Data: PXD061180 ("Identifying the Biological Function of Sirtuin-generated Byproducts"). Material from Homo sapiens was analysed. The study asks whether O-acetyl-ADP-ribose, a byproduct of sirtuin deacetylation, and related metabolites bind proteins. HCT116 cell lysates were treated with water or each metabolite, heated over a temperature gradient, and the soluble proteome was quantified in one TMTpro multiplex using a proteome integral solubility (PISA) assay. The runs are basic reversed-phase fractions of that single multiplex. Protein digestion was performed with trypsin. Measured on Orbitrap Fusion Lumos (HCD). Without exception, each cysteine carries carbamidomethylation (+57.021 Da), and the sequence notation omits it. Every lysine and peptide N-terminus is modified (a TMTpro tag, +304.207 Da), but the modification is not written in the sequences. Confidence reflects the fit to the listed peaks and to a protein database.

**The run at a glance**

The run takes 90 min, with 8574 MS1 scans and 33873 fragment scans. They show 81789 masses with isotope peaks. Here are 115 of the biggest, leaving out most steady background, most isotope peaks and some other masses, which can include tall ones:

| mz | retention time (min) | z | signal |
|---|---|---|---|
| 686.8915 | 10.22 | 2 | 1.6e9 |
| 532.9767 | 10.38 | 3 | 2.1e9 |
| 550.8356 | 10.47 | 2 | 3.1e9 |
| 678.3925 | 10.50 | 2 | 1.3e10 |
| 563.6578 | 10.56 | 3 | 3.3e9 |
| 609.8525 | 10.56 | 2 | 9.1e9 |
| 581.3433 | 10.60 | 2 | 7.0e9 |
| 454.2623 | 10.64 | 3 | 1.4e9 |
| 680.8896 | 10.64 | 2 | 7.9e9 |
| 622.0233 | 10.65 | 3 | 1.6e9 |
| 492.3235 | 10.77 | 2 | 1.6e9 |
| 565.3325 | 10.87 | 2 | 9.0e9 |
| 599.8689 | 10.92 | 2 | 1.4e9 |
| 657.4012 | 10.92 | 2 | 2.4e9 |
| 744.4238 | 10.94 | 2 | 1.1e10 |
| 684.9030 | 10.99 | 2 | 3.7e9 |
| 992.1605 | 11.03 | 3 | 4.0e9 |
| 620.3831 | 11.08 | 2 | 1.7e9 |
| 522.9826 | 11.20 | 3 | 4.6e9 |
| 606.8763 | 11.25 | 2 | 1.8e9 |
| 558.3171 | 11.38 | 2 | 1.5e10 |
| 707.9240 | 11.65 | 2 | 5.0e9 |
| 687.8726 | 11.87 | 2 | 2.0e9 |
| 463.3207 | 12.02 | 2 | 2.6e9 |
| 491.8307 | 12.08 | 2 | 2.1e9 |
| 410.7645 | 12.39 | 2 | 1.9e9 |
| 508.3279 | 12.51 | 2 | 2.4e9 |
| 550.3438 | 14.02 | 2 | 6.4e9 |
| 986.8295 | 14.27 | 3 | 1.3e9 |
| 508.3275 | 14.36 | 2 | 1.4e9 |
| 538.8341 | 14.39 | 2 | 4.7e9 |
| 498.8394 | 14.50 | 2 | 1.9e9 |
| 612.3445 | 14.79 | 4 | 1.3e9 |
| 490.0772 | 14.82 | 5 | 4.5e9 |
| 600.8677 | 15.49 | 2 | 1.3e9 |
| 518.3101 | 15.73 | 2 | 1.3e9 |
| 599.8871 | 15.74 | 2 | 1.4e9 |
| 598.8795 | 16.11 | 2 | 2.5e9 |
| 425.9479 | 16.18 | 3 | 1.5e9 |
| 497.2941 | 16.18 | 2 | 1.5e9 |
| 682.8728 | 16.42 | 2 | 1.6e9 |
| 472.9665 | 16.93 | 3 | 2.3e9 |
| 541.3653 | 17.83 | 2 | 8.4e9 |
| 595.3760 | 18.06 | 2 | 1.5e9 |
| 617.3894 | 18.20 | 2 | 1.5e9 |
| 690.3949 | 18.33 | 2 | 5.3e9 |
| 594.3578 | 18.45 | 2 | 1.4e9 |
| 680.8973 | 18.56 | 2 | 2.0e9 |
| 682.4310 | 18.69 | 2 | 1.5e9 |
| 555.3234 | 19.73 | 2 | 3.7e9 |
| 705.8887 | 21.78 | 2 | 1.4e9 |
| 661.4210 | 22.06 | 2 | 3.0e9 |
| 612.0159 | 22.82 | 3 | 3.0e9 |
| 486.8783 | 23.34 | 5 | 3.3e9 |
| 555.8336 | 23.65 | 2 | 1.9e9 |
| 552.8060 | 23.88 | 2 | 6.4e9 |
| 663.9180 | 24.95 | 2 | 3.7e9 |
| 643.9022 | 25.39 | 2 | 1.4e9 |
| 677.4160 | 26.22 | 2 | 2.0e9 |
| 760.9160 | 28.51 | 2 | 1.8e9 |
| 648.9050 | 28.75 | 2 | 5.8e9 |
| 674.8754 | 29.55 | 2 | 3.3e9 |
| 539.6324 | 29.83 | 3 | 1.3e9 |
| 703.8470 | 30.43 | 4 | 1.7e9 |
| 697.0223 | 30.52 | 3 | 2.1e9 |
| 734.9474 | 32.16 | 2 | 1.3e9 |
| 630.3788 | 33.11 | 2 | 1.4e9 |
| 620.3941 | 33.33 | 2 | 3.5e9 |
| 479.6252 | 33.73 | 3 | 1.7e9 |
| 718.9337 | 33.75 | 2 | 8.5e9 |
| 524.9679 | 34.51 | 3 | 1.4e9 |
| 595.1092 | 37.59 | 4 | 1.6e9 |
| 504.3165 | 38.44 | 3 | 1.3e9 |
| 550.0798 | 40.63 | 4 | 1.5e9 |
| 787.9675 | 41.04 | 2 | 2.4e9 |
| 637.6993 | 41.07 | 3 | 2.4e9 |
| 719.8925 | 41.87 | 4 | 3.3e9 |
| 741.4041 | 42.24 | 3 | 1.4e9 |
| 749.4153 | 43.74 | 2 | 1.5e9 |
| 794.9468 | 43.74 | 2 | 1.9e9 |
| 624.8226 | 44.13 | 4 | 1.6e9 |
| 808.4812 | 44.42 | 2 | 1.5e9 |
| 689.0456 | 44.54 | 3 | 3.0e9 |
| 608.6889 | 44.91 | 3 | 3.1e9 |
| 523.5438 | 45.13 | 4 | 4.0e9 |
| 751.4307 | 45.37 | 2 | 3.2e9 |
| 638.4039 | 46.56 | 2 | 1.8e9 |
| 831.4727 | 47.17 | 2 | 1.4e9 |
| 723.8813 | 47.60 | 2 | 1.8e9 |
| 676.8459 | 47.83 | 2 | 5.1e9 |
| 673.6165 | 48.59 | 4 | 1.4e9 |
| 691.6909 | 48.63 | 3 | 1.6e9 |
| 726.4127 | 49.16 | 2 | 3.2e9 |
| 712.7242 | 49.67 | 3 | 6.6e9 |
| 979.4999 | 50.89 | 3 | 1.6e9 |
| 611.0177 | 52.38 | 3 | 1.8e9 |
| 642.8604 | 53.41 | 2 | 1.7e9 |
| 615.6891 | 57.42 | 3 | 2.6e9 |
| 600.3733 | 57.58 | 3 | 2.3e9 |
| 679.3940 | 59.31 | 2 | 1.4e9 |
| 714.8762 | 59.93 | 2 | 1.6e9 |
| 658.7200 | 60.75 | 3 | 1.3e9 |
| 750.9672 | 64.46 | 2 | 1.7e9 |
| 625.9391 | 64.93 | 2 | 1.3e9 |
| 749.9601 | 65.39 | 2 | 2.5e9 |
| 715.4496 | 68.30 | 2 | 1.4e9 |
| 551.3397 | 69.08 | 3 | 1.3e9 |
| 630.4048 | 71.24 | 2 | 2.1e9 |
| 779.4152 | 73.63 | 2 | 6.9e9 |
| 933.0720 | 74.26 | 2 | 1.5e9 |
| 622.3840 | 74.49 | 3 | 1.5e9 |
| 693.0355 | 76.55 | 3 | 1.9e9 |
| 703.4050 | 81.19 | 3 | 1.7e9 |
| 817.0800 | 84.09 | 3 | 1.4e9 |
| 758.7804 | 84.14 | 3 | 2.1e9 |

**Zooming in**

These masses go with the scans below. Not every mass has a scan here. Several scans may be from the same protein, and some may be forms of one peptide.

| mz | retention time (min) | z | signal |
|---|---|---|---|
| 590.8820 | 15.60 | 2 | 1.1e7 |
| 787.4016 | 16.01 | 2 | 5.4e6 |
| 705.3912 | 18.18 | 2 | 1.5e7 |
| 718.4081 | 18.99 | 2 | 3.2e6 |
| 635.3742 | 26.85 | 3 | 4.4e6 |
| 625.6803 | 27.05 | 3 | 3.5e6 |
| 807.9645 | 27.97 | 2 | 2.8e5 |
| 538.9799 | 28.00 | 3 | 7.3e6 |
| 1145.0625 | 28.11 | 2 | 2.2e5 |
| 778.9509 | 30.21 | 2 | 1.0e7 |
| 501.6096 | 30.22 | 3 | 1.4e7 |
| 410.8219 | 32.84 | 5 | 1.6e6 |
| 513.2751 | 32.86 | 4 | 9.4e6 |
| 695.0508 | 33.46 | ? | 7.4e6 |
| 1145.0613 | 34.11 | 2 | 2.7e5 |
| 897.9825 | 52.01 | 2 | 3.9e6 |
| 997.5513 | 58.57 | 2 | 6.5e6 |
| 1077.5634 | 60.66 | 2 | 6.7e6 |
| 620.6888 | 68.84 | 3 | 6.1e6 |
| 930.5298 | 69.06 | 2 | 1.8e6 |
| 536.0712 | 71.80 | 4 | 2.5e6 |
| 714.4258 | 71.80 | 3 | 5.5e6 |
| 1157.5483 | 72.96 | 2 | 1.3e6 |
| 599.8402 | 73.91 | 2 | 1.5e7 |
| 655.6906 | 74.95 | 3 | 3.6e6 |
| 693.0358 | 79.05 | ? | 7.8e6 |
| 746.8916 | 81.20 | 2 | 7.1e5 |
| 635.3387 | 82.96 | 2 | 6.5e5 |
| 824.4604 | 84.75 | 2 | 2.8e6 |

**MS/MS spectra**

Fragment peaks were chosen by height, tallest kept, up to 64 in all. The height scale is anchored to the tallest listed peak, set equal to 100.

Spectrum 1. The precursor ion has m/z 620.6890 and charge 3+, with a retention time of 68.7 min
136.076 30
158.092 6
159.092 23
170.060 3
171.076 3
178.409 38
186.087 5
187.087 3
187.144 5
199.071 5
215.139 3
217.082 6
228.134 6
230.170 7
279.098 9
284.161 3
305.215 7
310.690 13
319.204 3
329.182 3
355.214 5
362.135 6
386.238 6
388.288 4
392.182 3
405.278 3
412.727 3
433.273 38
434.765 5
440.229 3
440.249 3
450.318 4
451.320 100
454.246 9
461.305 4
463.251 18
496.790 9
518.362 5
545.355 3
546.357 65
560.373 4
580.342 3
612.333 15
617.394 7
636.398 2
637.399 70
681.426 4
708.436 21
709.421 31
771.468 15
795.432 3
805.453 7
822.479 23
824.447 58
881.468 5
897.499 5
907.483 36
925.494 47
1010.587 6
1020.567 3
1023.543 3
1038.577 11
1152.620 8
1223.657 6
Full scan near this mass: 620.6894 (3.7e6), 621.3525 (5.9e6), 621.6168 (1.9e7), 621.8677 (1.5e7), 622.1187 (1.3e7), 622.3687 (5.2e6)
Sequence: QLYDTLNAWK
Match confidence: 0.99
Alternative assignments: none close
Identified fragments: 136.08: immonium Y | 158.09: int NA-CO | 159.09: immonium W | 186.09: int NA | 187.14: int TL-CO | 199.07: int DT-H2O | 215.14: int TL | 217.08: int DT | 228.13: int LN | 279.10: int YD | 305.22: intact tag | 310.69: y2-NH3 2+ | 319.20: y2 2+ | 329.18: int TLN | 392.18: int LYD | 405.28: a1 | 433.27: b1 | 451.32: y1 | 518.36: a2 | 546.36: b2 | 637.40: y2 | 681.43: a3 | 708.44: y3 | 709.42: b3 | 805.45: y4-NH3 | 822.48: y4 | 824.45: b4 | 897.50: a5 | 907.48: b5-H2O | 925.49: b5 | 1010.59: a6 | 1020.57: b6-H2O | 1038.58: b6 | 1152.62: b7 | 1223.66: b8

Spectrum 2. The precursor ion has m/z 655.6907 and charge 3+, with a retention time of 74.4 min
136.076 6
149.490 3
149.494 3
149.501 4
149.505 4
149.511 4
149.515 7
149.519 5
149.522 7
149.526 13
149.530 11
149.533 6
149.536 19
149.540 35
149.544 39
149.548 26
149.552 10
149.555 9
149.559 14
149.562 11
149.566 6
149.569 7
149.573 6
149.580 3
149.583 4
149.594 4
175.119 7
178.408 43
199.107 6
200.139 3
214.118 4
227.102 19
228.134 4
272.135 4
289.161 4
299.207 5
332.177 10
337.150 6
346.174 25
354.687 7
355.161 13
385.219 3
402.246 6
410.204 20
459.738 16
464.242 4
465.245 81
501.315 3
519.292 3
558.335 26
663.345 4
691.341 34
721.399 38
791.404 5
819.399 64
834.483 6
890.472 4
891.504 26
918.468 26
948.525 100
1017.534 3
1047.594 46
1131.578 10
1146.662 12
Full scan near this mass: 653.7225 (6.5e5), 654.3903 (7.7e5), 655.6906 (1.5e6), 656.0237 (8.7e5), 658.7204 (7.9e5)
Sequence: CPEQVVGGIYGVLNR
Match confidence: 0.99
Alternative assignments: none close
Identified fragments: 136.08: immonium Y | 175.12: y1 | 199.11: int PE-CO | 200.14: int QV-CO | 214.12: int VGG | 227.10: int PE | 228.13: int QV | 272.14: y2-NH3 | 289.16: y2 | 337.15: int PEQ-H2O | 355.16: int PEQ | 385.22: y3-NH3 | 402.25: y3 | 465.25: b1 | 501.32: y4 | 558.34: y5 | 663.35: a3 | 691.34: b3 | 721.40: y6 | 791.40: a4 | 819.40: b4 | 834.48: y7 | 890.47: a5 | 891.50: y8 | 918.47: b5 | 948.53: y9 | 1017.53: b6 | 1047.59: y10 | 1131.58: b8 | 1146.66: y11

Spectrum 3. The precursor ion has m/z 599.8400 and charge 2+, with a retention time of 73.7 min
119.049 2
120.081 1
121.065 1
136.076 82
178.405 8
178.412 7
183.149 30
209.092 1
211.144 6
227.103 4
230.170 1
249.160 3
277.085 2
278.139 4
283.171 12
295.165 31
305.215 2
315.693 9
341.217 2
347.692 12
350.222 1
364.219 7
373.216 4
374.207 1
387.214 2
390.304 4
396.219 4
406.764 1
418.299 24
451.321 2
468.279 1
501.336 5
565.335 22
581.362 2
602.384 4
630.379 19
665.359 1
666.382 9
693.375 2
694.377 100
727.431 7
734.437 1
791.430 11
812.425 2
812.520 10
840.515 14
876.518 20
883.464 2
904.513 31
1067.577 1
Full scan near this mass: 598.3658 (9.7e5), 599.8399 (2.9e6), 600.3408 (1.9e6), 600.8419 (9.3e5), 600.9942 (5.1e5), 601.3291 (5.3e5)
Sequence: LM[+15.9949]EPIYL
Match confidence: 0.99
Alternative assignments: none close
Identified fragments: 136.08: immonium Y | 183.15: int PI-CO | 209.09: int EP-H2O | 211.14: int PI | 227.10: int EP | 277.09: int M[+15.9949]E | 295.17: y2 | 305.22: intact tag | 374.21: int PIY | 390.30: a1 | 418.30: b1 | 501.34: b2-CH4SO | 565.34: b2 | 630.38: b3-CH4SO | 666.38: a3 | 694.38: b3 | 727.43: b4-CH4SO | 791.43: b4 | 840.52: b5-CH4SO | 876.52: a5 | 904.51: b5 | 1067.58: b6

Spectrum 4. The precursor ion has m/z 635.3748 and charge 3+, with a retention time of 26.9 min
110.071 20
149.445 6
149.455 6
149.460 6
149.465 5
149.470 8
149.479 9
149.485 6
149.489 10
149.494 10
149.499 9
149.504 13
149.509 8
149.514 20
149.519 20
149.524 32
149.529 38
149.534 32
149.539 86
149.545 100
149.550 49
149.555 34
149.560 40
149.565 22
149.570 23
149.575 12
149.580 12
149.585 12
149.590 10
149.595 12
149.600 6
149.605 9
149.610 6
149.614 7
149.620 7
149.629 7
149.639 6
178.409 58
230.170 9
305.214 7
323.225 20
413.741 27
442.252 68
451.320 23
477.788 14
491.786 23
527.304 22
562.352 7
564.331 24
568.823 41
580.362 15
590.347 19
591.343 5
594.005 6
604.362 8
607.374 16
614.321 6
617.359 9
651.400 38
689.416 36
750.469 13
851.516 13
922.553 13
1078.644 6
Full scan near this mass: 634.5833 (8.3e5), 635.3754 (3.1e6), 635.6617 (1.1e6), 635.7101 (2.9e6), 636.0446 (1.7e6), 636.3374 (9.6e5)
Sequence: EGVVHGVATVAEK
Match confidence: 0.99
Alternative assignments: none close
Identified fragments: 110.07: immonium H | 305.21: intact tag | 413.74: b5 2+ | 442.25: b6 2+ | 451.32: y1 | 491.79: b7 2+ | 527.30: b8 2+ | 562.35: a3 | 568.82: b9-H2O 2+ | 580.36: y2 | 590.35: b3 | 651.40: y3 | 689.42: b4 | 750.47: y4 | 851.52: y5 | 922.55: y6 | 1078.64: y8

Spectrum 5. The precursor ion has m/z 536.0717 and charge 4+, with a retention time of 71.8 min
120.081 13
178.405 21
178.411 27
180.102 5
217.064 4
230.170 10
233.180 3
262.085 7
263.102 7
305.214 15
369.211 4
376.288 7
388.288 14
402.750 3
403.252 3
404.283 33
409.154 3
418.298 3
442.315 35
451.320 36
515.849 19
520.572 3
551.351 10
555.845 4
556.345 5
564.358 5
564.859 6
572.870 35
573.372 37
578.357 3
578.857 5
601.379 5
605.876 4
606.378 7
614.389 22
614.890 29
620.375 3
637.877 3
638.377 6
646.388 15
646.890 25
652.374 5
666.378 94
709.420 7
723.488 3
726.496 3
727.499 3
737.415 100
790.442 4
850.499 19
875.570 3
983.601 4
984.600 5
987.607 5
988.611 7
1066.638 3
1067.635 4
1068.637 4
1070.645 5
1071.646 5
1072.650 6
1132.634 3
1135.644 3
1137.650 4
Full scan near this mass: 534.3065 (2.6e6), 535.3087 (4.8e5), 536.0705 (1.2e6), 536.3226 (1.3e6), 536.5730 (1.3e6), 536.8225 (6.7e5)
Sequence: VFDAIM[+15.9949]NFKK
Match confidence: 0.99
Alternative assignments: none close
Identified fragments: 120.08: immonium F | 262.09: int M[+15.9949]N | 263.10: int FD | 305.21: intact tag | 376.29: a1 | 404.28: b1 | 409.15: int M[+15.9949]NF | 442.32: y2 2+ | 451.32: y1 | 515.85: y3 2+ | 551.35: b2 | 564.36: y4-NH3 2+ | 564.86: y4-NH3 2+ 13C | 572.87: y4 2+ | 573.37: y4 2+ 13C | 614.39: y5-CH4SO 2+ | 614.89: y5-CH4SO 2+ 13C | 637.88: y5-NH3 2+ | 638.38: a3 | 646.39: y5 2+ | 666.38: b3 | 709.42: a4 | 737.42: b4 | 850.50: b5

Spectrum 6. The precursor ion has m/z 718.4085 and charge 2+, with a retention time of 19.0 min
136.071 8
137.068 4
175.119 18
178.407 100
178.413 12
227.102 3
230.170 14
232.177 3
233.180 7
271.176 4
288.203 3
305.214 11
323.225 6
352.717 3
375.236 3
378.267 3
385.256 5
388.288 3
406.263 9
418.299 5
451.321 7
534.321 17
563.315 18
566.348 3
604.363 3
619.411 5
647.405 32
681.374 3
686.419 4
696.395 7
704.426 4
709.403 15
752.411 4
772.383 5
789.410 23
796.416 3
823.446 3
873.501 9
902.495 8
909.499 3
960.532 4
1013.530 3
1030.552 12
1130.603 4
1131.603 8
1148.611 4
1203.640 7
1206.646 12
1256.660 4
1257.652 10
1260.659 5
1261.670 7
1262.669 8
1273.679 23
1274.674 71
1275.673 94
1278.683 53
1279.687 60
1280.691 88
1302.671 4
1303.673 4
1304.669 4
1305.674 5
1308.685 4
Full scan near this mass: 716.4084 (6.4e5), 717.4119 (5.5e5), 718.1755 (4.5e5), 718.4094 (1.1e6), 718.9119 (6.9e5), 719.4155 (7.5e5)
Sequence: TQLPESTSLR
Match confidence: 0.99
Alternative assignments: none close
Identified fragments: 175.12: y1 | 271.18: y2-NH3 | 288.20: y2 | 305.21: intact tag | 375.24: y3 | 378.27: a1 | 406.26: b1 | 534.32: b2 | 563.32: y5 | 619.41: a3 | 647.41: b3 | 709.40: p-H2O 2+ | 772.38: y7-NH3 | 789.41: y7 | 873.50: b5 | 902.50: y8 | 960.53: b6 | 1013.53: y9-NH3 | 1030.55: y9 | 1130.60: b8-H2O | 1148.61: b8

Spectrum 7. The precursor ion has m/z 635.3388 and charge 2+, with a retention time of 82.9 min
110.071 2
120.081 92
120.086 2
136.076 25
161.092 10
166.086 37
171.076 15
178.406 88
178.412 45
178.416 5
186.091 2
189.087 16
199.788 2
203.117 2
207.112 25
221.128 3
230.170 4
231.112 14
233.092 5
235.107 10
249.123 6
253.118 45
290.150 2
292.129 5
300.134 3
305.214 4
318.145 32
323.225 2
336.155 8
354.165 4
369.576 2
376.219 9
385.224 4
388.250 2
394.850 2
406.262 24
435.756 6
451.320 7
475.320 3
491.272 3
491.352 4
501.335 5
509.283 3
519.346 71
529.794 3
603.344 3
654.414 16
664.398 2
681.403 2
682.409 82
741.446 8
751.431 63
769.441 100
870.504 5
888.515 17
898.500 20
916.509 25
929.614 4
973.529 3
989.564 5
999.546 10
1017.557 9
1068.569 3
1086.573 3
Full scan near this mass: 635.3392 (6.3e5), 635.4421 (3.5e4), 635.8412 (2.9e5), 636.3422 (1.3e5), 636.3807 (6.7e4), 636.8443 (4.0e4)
Sequence: TLYSFTSF
Match confidence: 0.99
Alternative assignments: none close
Identified fragments: 120.08: immonium F | 136.08: immonium Y | 161.09: int TS-CO | 166.09: y1 | 171.08: int TS-H2O | 189.09: int TS | 221.13: int FT-CO | 231.11: int FT-H2O | 235.11: y2-H2O | 249.12: int FT | 253.12: y2 | 305.21: intact tag | 336.16: y3-H2O | 354.17: y3 | 406.26: b1 | 491.35: a2 | 501.34: b2-H2O | 519.35: b2 | 654.41: a3 | 664.40: b3-H2O | 682.41: b3 | 741.45: a4 | 751.43: b4-H2O | 769.44: b4 | 888.52: a5 | 898.50: b5-H2O | 916.51: b5 | 989.56: a6 | 999.55: b6-H2O | 1017.56: b6 | 1086.57: b7-H2O

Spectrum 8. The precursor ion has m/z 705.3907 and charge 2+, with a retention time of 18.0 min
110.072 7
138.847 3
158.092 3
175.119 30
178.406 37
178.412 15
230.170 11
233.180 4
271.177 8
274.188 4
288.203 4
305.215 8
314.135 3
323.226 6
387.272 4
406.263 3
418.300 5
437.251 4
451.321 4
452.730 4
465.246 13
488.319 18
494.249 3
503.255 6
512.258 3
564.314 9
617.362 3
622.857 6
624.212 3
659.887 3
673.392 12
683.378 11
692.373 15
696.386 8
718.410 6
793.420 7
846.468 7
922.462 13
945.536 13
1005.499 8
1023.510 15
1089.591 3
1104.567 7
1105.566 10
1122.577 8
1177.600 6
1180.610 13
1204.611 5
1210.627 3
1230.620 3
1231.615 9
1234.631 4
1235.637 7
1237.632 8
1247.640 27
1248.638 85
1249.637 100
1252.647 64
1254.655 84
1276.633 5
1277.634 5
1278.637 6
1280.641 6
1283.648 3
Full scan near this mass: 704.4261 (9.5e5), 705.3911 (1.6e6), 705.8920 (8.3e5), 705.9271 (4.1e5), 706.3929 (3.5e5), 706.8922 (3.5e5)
Sequence: CVQTETVLR
Match confidence: 0.99
Alternative assignments: none close
Identified fragments: 158.09: y1-NH3 | 175.12: y1 | 271.18: y2-NH3 | 288.20: y2 | 305.22: intact tag | 387.27: y3 | 437.25: a1 | 465.25: b1 | 488.32: y4 | 564.31: b2 | 617.36: y5 | 692.37: b3 | 696.39: p-H2O 2+ | 718.41: y6 | 793.42: b4 | 846.47: y7 | 922.46: b5 | 945.54: y8 | 1005.50: b6-H2O | 1023.51: b6 | 1104.57: b7-H2O | 1122.58: b7

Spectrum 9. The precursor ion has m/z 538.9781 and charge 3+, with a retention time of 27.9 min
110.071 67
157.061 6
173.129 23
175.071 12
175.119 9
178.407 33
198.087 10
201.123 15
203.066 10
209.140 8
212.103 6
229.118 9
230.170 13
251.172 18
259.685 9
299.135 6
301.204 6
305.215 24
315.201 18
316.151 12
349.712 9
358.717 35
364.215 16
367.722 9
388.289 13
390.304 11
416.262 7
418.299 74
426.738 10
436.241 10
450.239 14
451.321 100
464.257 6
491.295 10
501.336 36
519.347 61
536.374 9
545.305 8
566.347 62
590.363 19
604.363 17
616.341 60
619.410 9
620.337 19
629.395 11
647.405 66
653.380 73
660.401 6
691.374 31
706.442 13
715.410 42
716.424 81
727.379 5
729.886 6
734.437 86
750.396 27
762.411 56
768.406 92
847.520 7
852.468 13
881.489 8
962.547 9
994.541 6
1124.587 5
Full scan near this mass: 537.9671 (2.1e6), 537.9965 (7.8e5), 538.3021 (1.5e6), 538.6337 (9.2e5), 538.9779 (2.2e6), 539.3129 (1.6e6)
Sequence: LTQSLDSDK
Match confidence: 0.99
Alternative assignments: none close
Identified fragments: 173.13: int SL-CO | 175.07: int DS-CO | 201.12: int SL | 203.07: int DS | 229.12: int LD | 305.22: intact tag | 316.15: int SLD | 390.30: a1 | 418.30: b1 | 451.32: y1 | 501.34: b2-H2O | 519.35: b2 | 566.35: y2 | 619.41: a3 | 629.40: b3-H2O | 647.41: b3 | 653.38: y3 | 706.44: a4 | 716.42: b4-H2O | 734.44: b4 | 750.40: y4-H2O | 768.41: y4 | 847.52: b5 | 881.49: y5 | 962.55: b6

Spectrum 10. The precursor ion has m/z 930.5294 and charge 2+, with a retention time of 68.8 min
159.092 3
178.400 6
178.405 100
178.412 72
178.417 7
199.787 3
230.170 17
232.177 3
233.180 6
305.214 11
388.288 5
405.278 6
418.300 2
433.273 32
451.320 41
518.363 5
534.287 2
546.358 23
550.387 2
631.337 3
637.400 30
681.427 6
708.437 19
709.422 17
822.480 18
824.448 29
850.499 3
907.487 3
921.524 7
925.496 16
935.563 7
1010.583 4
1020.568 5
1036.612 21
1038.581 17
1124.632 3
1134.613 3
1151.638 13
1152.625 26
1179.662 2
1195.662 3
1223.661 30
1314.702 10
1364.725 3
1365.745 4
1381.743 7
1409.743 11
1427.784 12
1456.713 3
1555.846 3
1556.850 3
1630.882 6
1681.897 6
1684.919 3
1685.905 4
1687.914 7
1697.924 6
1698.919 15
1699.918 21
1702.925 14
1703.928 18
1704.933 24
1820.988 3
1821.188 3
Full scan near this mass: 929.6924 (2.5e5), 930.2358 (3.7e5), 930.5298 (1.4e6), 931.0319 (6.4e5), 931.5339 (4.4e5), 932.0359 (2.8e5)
The same neutral mass as scan 1, in a different charge state and at about the same time. Recurring here: scan 1's b5, b6, b7, b8, y1, y2, y3 and y4.
Sequence: QLYDTLNAWK
Match confidence: 0.99
Alternative assignments: none close
Identified fragments: 159.09: immonium W | 305.21: intact tag | 405.28: a1 | 433.27: b1 | 451.32: y1 | 518.36: a2 | 546.36: b2 | 637.40: y2 | 681.43: a3 | 708.44: y3 | 709.42: b3 | 822.48: y4 | 824.45: b4 | 907.49: b5-H2O | 921.52: p-H2O 2+ | 925.50: b5 | 935.56: y5 | 1010.58: a6 | 1020.57: b6-H2O | 1036.61: y6 | 1038.58: b6 | 1124.63: a7 | 1134.61: b7-H2O | 1151.64: y7 | 1152.63: b7 | 1195.66: a8 | 1223.66: b8 | 1314.70: y8 | 1381.74: a9 | 1409.74: b9 | 1427.78: y9

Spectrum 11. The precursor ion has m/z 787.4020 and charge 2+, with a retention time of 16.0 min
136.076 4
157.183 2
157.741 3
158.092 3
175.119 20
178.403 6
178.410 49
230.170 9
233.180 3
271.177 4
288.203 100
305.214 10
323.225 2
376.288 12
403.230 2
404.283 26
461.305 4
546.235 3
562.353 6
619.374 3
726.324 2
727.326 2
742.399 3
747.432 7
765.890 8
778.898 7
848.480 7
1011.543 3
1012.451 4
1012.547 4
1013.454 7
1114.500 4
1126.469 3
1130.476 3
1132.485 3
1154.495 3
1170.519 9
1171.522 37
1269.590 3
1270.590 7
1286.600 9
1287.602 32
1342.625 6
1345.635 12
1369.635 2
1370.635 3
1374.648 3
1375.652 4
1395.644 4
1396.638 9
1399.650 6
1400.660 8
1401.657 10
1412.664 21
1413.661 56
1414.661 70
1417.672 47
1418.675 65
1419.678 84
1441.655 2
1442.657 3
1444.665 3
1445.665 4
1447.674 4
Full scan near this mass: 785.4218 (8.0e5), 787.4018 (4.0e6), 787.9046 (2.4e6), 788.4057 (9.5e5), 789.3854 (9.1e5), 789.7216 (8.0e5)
Sequence: VGTGQTYCDLR
Match confidence: 0.99
Alternative assignments: none close
Identified fragments: 136.08: immonium Y | 158.09: y1-NH3 | 175.12: y1 | 271.18: y2-NH3 | 288.20: y2 | 305.21: intact tag | 376.29: a1 | 403.23: y3 | 404.28: b1 | 461.31: b2 | 546.24: y4-NH3 | 562.35: b3 | 619.37: b4 | 726.32: y5 | 747.43: b5 | 848.48: b6 | 1011.54: b7 | 1012.45: y8 | 1170.52: y10 | 1286.60: b9

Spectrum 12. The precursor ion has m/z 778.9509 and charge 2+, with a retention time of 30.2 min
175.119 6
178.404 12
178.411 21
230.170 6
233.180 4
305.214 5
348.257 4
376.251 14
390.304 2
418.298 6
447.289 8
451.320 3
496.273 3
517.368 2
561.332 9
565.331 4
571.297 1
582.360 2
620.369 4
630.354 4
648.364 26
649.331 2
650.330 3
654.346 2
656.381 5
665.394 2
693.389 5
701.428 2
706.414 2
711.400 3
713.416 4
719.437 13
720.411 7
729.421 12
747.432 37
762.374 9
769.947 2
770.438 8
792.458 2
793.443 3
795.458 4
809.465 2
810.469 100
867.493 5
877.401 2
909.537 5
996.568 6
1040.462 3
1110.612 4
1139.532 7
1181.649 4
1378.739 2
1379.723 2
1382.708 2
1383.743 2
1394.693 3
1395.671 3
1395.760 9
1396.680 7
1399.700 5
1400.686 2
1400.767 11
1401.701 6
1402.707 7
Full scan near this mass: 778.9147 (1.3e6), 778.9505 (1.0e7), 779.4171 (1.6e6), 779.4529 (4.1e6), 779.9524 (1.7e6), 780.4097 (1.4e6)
Sequence: unidentified

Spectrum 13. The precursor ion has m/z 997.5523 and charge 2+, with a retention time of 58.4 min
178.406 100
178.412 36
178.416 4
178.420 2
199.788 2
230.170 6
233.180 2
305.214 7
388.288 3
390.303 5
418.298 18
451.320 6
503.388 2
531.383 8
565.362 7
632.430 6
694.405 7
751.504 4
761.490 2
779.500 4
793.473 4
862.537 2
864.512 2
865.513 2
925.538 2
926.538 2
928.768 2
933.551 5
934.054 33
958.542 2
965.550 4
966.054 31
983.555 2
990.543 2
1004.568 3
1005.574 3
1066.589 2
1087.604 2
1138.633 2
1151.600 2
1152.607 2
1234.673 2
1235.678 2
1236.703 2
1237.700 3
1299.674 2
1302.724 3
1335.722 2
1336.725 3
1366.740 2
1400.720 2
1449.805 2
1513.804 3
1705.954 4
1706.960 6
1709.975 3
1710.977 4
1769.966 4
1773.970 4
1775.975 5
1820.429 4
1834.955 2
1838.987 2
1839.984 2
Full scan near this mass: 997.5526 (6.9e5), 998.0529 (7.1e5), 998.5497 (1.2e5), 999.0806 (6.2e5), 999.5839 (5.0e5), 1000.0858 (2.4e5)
Sequence: LLTFM[+15.9949]GM[+15.9949]AVENK
Match confidence: 0.99
Alternative assignments: none close
Identified fragments: 305.21: intact tag | 390.30: a1 | 418.30: b1 | 451.32: y1 | 503.39: a2 | 531.38: b2 | 565.36: y2 | 632.43: b3 | 694.41: y3 | 751.50: a4 | 761.49: b4-H2O | 779.50: b4 | 793.47: y4 | 862.54: b5-CH4SO | 864.51: y5 | 865.51: y5 13C | 926.54: b5 | 965.55: b6-H2O | 983.56: b6 | 1004.57: y7-CH4SO | 1005.57: y7-CH4SO 13C | 1066.59: b7-CH4SO | 1151.60: y8-CH4SO | 1152.61: y8-CH4SO 13C | 1236.70: b9-CH4SO

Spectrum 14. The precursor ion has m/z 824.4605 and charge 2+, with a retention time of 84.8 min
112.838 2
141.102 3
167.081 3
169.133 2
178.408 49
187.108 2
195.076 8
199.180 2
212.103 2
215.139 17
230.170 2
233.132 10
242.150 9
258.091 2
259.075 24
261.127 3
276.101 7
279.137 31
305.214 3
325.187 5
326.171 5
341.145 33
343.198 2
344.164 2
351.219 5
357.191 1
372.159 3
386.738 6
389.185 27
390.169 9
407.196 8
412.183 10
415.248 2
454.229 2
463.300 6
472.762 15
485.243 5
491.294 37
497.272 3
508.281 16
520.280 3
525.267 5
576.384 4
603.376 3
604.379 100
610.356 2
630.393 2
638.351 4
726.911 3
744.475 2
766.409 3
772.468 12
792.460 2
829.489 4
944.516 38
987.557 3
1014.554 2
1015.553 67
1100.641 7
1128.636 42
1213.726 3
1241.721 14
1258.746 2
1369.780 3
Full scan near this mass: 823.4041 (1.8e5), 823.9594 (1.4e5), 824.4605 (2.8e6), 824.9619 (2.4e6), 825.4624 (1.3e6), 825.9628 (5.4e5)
Sequence: WLPAGDALLQM[+15.9949]I
Match confidence: 0.99
Alternative assignments: none close
Identified fragments: 215.14: y2-CH4SO | 242.15: int LQ | 261.13: y2-H2O | 276.10: int QM[+15.9949] | 279.14: y2 | 305.21: intact tag | 341.15: int PAGD | 343.20: y3-CH4SO | 389.19: y3-H2O | 390.17: y3-NH3 | 407.20: y3 | 412.18: int PAGDA | 463.30: a1 | 491.29: b1 | 520.28: y4 | 525.27: int PAGDAL | 576.38: a2 | 604.38: b2 | 744.48: a4 | 772.47: b4 | 792.46: p-CH4SO 2+ | 829.49: b5 | 944.52: b6 | 987.56: a7 | 1015.55: b7 | 1100.64: a8 | 1128.64: b8 | 1213.73: a9 | 1241.72: b9 | 1369.78: b10

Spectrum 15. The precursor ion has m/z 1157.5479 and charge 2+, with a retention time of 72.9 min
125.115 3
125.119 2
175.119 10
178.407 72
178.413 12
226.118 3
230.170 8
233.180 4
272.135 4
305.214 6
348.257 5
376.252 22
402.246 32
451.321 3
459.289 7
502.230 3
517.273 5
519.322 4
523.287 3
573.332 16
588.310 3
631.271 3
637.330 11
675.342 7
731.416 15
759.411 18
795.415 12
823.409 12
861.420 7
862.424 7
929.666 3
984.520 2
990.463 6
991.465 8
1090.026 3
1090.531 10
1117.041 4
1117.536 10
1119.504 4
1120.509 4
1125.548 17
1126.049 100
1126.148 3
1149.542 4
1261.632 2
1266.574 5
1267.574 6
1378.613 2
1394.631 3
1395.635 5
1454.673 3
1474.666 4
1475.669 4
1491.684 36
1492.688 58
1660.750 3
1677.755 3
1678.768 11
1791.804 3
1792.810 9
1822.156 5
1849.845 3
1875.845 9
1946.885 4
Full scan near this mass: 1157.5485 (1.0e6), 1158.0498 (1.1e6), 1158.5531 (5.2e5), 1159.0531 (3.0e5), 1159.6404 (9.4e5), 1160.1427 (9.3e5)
Sequence: AM[+15.9949]NWPQFEEWSADLNR
Match confidence: 0.99
Alternative assignments: none close
Identified fragments: 175.12: y1 | 272.14: y2-NH3 | 305.21: intact tag | 348.26: a1 | 376.25: b1 | 402.25: y3 | 459.29: b2-CH4SO | 502.23: int PQFE | 517.27: y4 | 523.29: b2 | 573.33: b3-CH4SO | 588.31: y5 | 631.27: int PQFEE | 637.33: b3 | 675.34: y6 | 759.41: b4-CH4SO | 795.42: a4 | 823.41: b4 | 861.42: y7 | 862.42: y7 13C | 984.52: b6-CH4SO | 990.46: y8 | 1119.50: y9 | 1120.51: y9 13C | 1125.55: p-CH4SO 2+ | 1266.57: y10 | 1267.57: y10 13C | 1394.63: y11 | 1474.67: y12-NH3 | 1475.67: y12-NH3 13C | 1491.68: y12 | 1492.69: y12 13C | 1660.75: y13-NH3 | 1677.76: y13 | 1791.80: y14

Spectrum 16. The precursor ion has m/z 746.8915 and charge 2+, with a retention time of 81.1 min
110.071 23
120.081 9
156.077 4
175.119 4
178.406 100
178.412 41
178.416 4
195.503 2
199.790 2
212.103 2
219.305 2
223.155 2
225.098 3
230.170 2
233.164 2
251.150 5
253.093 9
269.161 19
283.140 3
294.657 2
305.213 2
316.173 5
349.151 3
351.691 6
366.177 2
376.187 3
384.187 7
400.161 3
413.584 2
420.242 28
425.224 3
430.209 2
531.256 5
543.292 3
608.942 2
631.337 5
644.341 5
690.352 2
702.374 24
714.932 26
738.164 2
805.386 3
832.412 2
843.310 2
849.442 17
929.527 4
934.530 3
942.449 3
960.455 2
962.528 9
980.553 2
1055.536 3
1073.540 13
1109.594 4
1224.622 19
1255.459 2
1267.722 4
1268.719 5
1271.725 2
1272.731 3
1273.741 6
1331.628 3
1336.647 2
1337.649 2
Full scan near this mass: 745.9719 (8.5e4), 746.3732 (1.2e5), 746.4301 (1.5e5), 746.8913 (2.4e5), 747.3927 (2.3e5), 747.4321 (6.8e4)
Sequence: DPNAFLFDHL
Match confidence: 0.99
Alternative assignments: none close
Identified fragments: 110.07: immonium H | 120.08: immonium F | 251.15: y2-H2O | 269.16: y2 | 283.14: int PNA | 305.21: intact tag | 366.18: y3-H2O | 376.19: int LFD | 384.19: y3 | 400.16: int FDH | 420.24: b1 | 430.21: int PNAF | 531.26: y4 | 543.29: int PNAFL | 631.34: b3 | 644.34: y5 | 702.37: b4 | 832.41: b5-NH3 | 849.44: b5 | 934.53: a6 | 962.53: b6 | 1055.54: y9-H2O | 1073.54: y9 | 1109.59: b7 | 1224.62: b8

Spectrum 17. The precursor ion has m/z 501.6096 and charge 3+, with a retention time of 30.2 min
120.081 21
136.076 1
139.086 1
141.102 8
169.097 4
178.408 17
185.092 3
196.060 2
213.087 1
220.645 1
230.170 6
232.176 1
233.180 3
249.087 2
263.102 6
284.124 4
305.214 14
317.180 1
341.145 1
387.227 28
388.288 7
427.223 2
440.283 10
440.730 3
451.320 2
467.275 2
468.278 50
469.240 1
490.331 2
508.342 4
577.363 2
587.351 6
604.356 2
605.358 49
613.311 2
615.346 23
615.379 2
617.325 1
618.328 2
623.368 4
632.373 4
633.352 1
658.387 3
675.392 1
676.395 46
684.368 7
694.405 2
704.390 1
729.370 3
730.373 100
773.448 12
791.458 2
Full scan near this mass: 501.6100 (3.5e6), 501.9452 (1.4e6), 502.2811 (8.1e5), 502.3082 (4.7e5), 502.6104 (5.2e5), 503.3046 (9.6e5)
Sequence: YFDPAN[-17.0265]GK
Match confidence: 0.75
Alternative assignments: none close
Identified fragments: 120.08: immonium F | 136.08: immonium Y | 141.10: int PA-CO | 169.10: int PA | 185.09: int DP-CO | 213.09: int DP | 263.10: int FD | 284.12: int DPA | 305.21: intact tag | 387.23: y5 2+ | 440.28: a1 | 451.32: y1 | 468.28: b1 | 490.33: y2-H2O | 508.34: y2 | 587.35: a2 | 605.36: y3 | 615.35: b2 | 658.39: y4-H2O | 676.40: y4 | 730.37: b3 | 773.45: y5

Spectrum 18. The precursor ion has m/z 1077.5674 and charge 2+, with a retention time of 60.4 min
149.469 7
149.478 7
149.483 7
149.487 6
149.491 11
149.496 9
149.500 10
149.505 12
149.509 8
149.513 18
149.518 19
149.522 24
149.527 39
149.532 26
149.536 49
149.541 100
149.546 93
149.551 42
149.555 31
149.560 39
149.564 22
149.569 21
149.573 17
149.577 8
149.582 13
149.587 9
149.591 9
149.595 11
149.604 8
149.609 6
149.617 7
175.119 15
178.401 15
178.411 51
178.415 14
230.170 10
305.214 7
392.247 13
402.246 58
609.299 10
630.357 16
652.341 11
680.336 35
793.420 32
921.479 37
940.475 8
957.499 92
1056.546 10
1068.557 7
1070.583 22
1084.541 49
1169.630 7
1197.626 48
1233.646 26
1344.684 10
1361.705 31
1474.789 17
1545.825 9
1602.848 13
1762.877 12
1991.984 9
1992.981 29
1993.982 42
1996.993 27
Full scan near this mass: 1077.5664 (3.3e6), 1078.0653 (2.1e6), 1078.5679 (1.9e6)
Sequence: SCGAIQYIPTELDQVR
Match confidence: 0.99
Alternative assignments: none close
Identified fragments: 175.12: y1 | 305.21: intact tag | 392.25: b1 | 402.25: y3 | 609.30: b3 | 630.36: y5 | 652.34: a4 | 680.34: b4 | 793.42: b5 | 921.48: b6 | 940.48: y8-NH3 | 957.50: y8 | 1056.55: a7 | 1068.56: p-H2O 2+ | 1070.58: y9 | 1084.54: b7 | 1169.63: a8 | 1197.63: b8 | 1233.65: y10 | 1344.68: y11-NH3 | 1361.71: y11 | 1474.79: y12 | 1545.83: y13 | 1602.85: y14 | 1762.88: y15

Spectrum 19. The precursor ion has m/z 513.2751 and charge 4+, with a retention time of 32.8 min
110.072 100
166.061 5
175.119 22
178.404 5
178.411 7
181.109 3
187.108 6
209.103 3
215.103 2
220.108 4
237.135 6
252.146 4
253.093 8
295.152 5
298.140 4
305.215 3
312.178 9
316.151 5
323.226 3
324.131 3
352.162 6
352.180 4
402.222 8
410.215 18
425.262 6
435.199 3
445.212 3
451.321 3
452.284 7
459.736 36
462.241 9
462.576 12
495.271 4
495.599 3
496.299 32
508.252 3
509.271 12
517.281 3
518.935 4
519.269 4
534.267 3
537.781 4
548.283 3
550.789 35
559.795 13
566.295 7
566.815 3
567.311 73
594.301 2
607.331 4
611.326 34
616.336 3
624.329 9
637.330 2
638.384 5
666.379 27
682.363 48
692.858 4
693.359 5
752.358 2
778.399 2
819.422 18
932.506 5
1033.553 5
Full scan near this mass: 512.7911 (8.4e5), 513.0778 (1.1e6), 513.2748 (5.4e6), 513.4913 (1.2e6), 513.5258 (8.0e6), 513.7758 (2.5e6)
Sequence: FDVHDVTLHADAIHR
Match confidence: 0.99
Alternative assignments: none close
Identified fragments: 110.07: immonium H | 175.12: y1 | 181.11: int HA-CO | 187.11: int DV-CO | 209.10: int HA | 215.10: int DV | 237.14: int VH | 253.09: int HD | 295.15: y2-NH3 | 298.14: int DVT-H2O | 305.22: intact tag | 312.18: y2 | 316.15: int DVT | 324.13: int HAD | 352.16: int DVH | 402.22: b4 2+ | 410.22: y7 2+ | 425.26: y3 | 452.28: b1 | 459.74: b5 2+ | 462.24: y12 3+ | 462.58: y12 3+ 13C | 496.30: y4 | 509.27: b6 2+ | 517.28: y9 2+ | 518.94: b11 3+ | 519.27: b11 3+ 13C | 550.79: b7-H2O 2+ | 559.80: b7 2+ | 566.82: y10 2+ | 567.31: b2 | 594.30: y5-NH3 | 607.33: b8-H2O 2+ | 611.33: y5 | 616.34: b8 2+ | 624.33: y11 2+ | 638.38: a3 | 666.38: b3 | 682.36: y6 | 692.86: y12 2+ | 693.36: y12 2+ 13C | 819.42: y7 | 932.51: y8 | 1033.55: y9

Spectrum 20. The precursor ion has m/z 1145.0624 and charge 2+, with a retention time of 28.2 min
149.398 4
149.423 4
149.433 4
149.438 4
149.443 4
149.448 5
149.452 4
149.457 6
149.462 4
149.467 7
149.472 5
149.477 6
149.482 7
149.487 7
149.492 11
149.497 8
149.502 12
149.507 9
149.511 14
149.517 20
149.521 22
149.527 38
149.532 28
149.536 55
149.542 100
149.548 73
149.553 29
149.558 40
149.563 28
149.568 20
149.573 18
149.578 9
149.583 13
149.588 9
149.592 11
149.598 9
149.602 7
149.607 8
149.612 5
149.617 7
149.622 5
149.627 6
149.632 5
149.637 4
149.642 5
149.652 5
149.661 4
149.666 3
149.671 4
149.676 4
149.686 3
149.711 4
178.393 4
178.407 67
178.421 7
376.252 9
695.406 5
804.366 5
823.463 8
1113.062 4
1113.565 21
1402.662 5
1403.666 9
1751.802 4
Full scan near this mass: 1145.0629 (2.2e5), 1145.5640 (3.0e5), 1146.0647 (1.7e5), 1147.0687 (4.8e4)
Sequence: AVGYQPTLATDM[+15.9949]GTMQER
Match confidence: 0.15
Alternative assignments: AVGYQPTLATDMGTM[+15.9949]QER - 0.15
Identified fragments for the leading candidate: 376.25: b1 | 695.41: b4 | 804.37: y7-CH4SO | 823.46: b5 | 1113.06: p-CH4SO 2+ | 1402.66: y13-CH4SO

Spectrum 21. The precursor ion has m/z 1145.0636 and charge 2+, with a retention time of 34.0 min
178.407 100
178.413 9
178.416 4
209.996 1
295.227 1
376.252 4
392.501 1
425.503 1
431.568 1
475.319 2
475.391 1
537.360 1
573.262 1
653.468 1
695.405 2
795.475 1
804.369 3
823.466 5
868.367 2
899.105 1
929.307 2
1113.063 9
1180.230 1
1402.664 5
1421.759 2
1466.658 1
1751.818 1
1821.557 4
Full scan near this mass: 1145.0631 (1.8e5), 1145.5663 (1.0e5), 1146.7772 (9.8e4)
Sequence: AVGYQPTLATDMGTM[+15.9949]QER
Match confidence: 0.50
Alternative assignments: AVGYQPTLATDM[+15.9949]GTMQER - 0.40
Identified fragments for the leading candidate: 376.25: b1 | 475.32: b2 | 695.41: b4 | 804.37: y7-CH4SO | 823.47: b5 | 868.37: y7 | 1113.06: p-CH4SO 2+ | 1402.66: y13-CH4SO | 1421.76: b11 | 1466.66: y13

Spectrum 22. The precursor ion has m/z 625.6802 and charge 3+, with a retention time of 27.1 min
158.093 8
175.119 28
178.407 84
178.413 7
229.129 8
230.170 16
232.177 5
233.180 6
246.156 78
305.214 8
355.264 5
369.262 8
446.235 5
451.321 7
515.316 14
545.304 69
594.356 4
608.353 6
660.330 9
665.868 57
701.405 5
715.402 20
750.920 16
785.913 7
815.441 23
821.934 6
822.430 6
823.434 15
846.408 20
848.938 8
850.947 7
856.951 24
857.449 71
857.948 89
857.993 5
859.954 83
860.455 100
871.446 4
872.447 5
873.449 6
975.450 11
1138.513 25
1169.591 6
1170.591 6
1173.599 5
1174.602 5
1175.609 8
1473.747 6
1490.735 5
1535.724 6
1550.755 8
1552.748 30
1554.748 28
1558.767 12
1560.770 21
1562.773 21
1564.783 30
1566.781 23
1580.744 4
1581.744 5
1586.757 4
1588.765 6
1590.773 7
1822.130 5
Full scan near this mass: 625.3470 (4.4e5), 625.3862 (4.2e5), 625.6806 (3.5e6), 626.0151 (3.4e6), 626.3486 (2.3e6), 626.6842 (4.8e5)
Sequence: KYEWDVAEAR
Match confidence: 0.99
Alternative assignments: none close
Identified fragments: 158.09: y1-NH3 | 175.12: y1 | 229.13: y2-NH3 | 246.16: y2 | 305.21: intact tag | 369.26: b1 2+ | 446.24: y4 | 515.32: b3 2+ | 545.30: y5 | 608.35: b4 2+ | 660.33: y6 | 665.87: b5 2+ | 715.40: b6 2+ | 750.92: b7 2+ | 815.44: b8 2+ | 846.41: y7 | 975.45: y8 | 1138.51: y9

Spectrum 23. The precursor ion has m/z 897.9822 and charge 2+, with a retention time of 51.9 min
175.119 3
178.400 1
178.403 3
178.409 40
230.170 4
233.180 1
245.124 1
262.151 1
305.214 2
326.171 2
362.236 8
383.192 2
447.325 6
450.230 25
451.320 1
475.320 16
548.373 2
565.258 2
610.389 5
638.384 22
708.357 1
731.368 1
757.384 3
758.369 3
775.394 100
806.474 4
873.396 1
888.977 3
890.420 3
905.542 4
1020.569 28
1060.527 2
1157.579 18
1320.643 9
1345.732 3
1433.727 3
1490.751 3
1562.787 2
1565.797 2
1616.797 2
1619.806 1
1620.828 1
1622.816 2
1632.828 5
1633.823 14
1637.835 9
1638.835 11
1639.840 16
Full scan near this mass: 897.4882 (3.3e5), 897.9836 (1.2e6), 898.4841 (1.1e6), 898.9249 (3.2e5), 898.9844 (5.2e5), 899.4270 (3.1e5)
Sequence: GIYPAVDPLDSTSR
Match confidence: 0.99
Alternative assignments: none close
Identified fragments: 175.12: y1 | 245.12: y2-NH3 | 262.15: y2 | 305.21: intact tag | 326.17: int DPL | 362.24: b1 | 383.19: int PAVD | 447.33: a2 | 450.23: y4 | 475.32: b2 | 565.26: y5 | 610.39: a3 | 638.38: b3 | 708.36: y13-H2O 2+ | 757.38: y7-H2O | 758.37: y7-NH3 | 775.39: y7 | 806.47: b5 | 873.40: y8-NH3 | 888.98: p-H2O 2+ | 890.42: y8 | 905.54: b6 | 1020.57: b7 | 1060.53: y10 | 1157.58: y11 | 1320.64: y12 | 1345.73: b10 | 1433.73: y13

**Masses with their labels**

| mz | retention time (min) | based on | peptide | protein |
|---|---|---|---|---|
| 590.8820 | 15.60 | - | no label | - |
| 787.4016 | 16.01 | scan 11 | VGTGQTYCDLR | SRPRA |
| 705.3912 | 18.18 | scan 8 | CVQTETVLR | EEF2 |
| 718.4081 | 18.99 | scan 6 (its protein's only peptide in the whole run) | TQLPESTSLR | NAE1 (rests on one peptide) |
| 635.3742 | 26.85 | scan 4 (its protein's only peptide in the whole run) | EGVVHGVATVAEK | SNCA (rests on one peptide) |
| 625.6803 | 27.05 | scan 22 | KYEWDVAEAR | EEF2 |
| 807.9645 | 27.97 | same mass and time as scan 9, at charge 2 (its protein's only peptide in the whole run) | LTQSLDSDK | RAPH1 (rests on one peptide) |
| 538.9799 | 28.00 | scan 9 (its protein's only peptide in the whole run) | LTQSLDSDK | RAPH1 (rests on one peptide) |
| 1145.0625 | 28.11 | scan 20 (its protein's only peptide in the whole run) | AVGYQPTLATDM[+15.9949]GTMQER (only a guess) | ATP5F1B, if the peptide is right (rests on one peptide) |
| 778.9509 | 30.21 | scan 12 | no label | - |
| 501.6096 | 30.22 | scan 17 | YFDPAN[-17.0265]GK (uncertain) | EEF2, if the peptide is right |
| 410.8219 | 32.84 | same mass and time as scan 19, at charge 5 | FDVHDVTLHADAIHR | EEF2 |
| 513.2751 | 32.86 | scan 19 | FDVHDVTLHADAIHR | EEF2 |
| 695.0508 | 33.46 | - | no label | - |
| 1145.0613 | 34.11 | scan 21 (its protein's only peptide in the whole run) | AVGYQPTLATDMGTM[+15.9949]QER (site uncertain) | ATP5F1B (rests on one peptide) |
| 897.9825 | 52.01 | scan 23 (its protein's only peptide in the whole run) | GIYPAVDPLDSTSR | ATP5F1B (rests on one peptide) |
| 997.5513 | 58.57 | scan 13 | LLTFM[+15.9949]GM[+15.9949]AVENK | EIF3M |
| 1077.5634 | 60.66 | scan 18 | SCGAIQYIPTELDQVR | EIF3M |
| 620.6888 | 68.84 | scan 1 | QLYDTLNAWK | EIF3M |
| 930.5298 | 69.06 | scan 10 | QLYDTLNAWK | EIF3M |
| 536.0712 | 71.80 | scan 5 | VFDAIM[+15.9949]NFKK | EEF2 |
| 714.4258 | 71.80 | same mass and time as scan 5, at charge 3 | VFDAIM[+15.9949]NFKK | EEF2 |
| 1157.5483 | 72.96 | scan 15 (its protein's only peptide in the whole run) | AM[+15.9949]NWPQFEEWSADLNR | PACSIN2 (rests on one peptide) |
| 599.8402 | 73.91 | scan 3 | LM[+15.9949]EPIYL | EEF2 |
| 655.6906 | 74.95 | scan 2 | CPEQVVGGIYGVLNR | EEF2 |
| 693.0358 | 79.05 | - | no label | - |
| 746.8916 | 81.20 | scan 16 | DPNAFLFDHL | EIF3M |
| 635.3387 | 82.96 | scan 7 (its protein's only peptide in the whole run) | TLYSFTSF | UPF2 (rests on one peptide) |
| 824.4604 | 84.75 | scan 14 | WLPAGDALLQM[+15.9949]I | EEF2 |

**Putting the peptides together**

- Scans 1, 10, 13, 16 and 18: 4 peptides of Eukaryotic translation initiation factor 3 subunit M (EIF3M, Q7L2H7). These scans cover residues 133-148, 214-223, 279-290 and 349-358 of its 374 residues.
- Scans 2, 3, 5, 8, 14, 19 and 22: 7 peptides of Elongation factor 2 (EEF2, P13639). These scans cover residues 136-144, 300-309, 343-354, 638-647, 702-716, 740-746 and 751-765 of its 858 residues. Scan 17 may belong here too.
- Scans 21 and 23: 2 peptides of ATP synthase F(1) complex subunit beta, mitochondrial (ATP5F1B, P06576). These scans cover residues 328-345 and 393-406 of its 529 residues. Scan 20 may belong here too.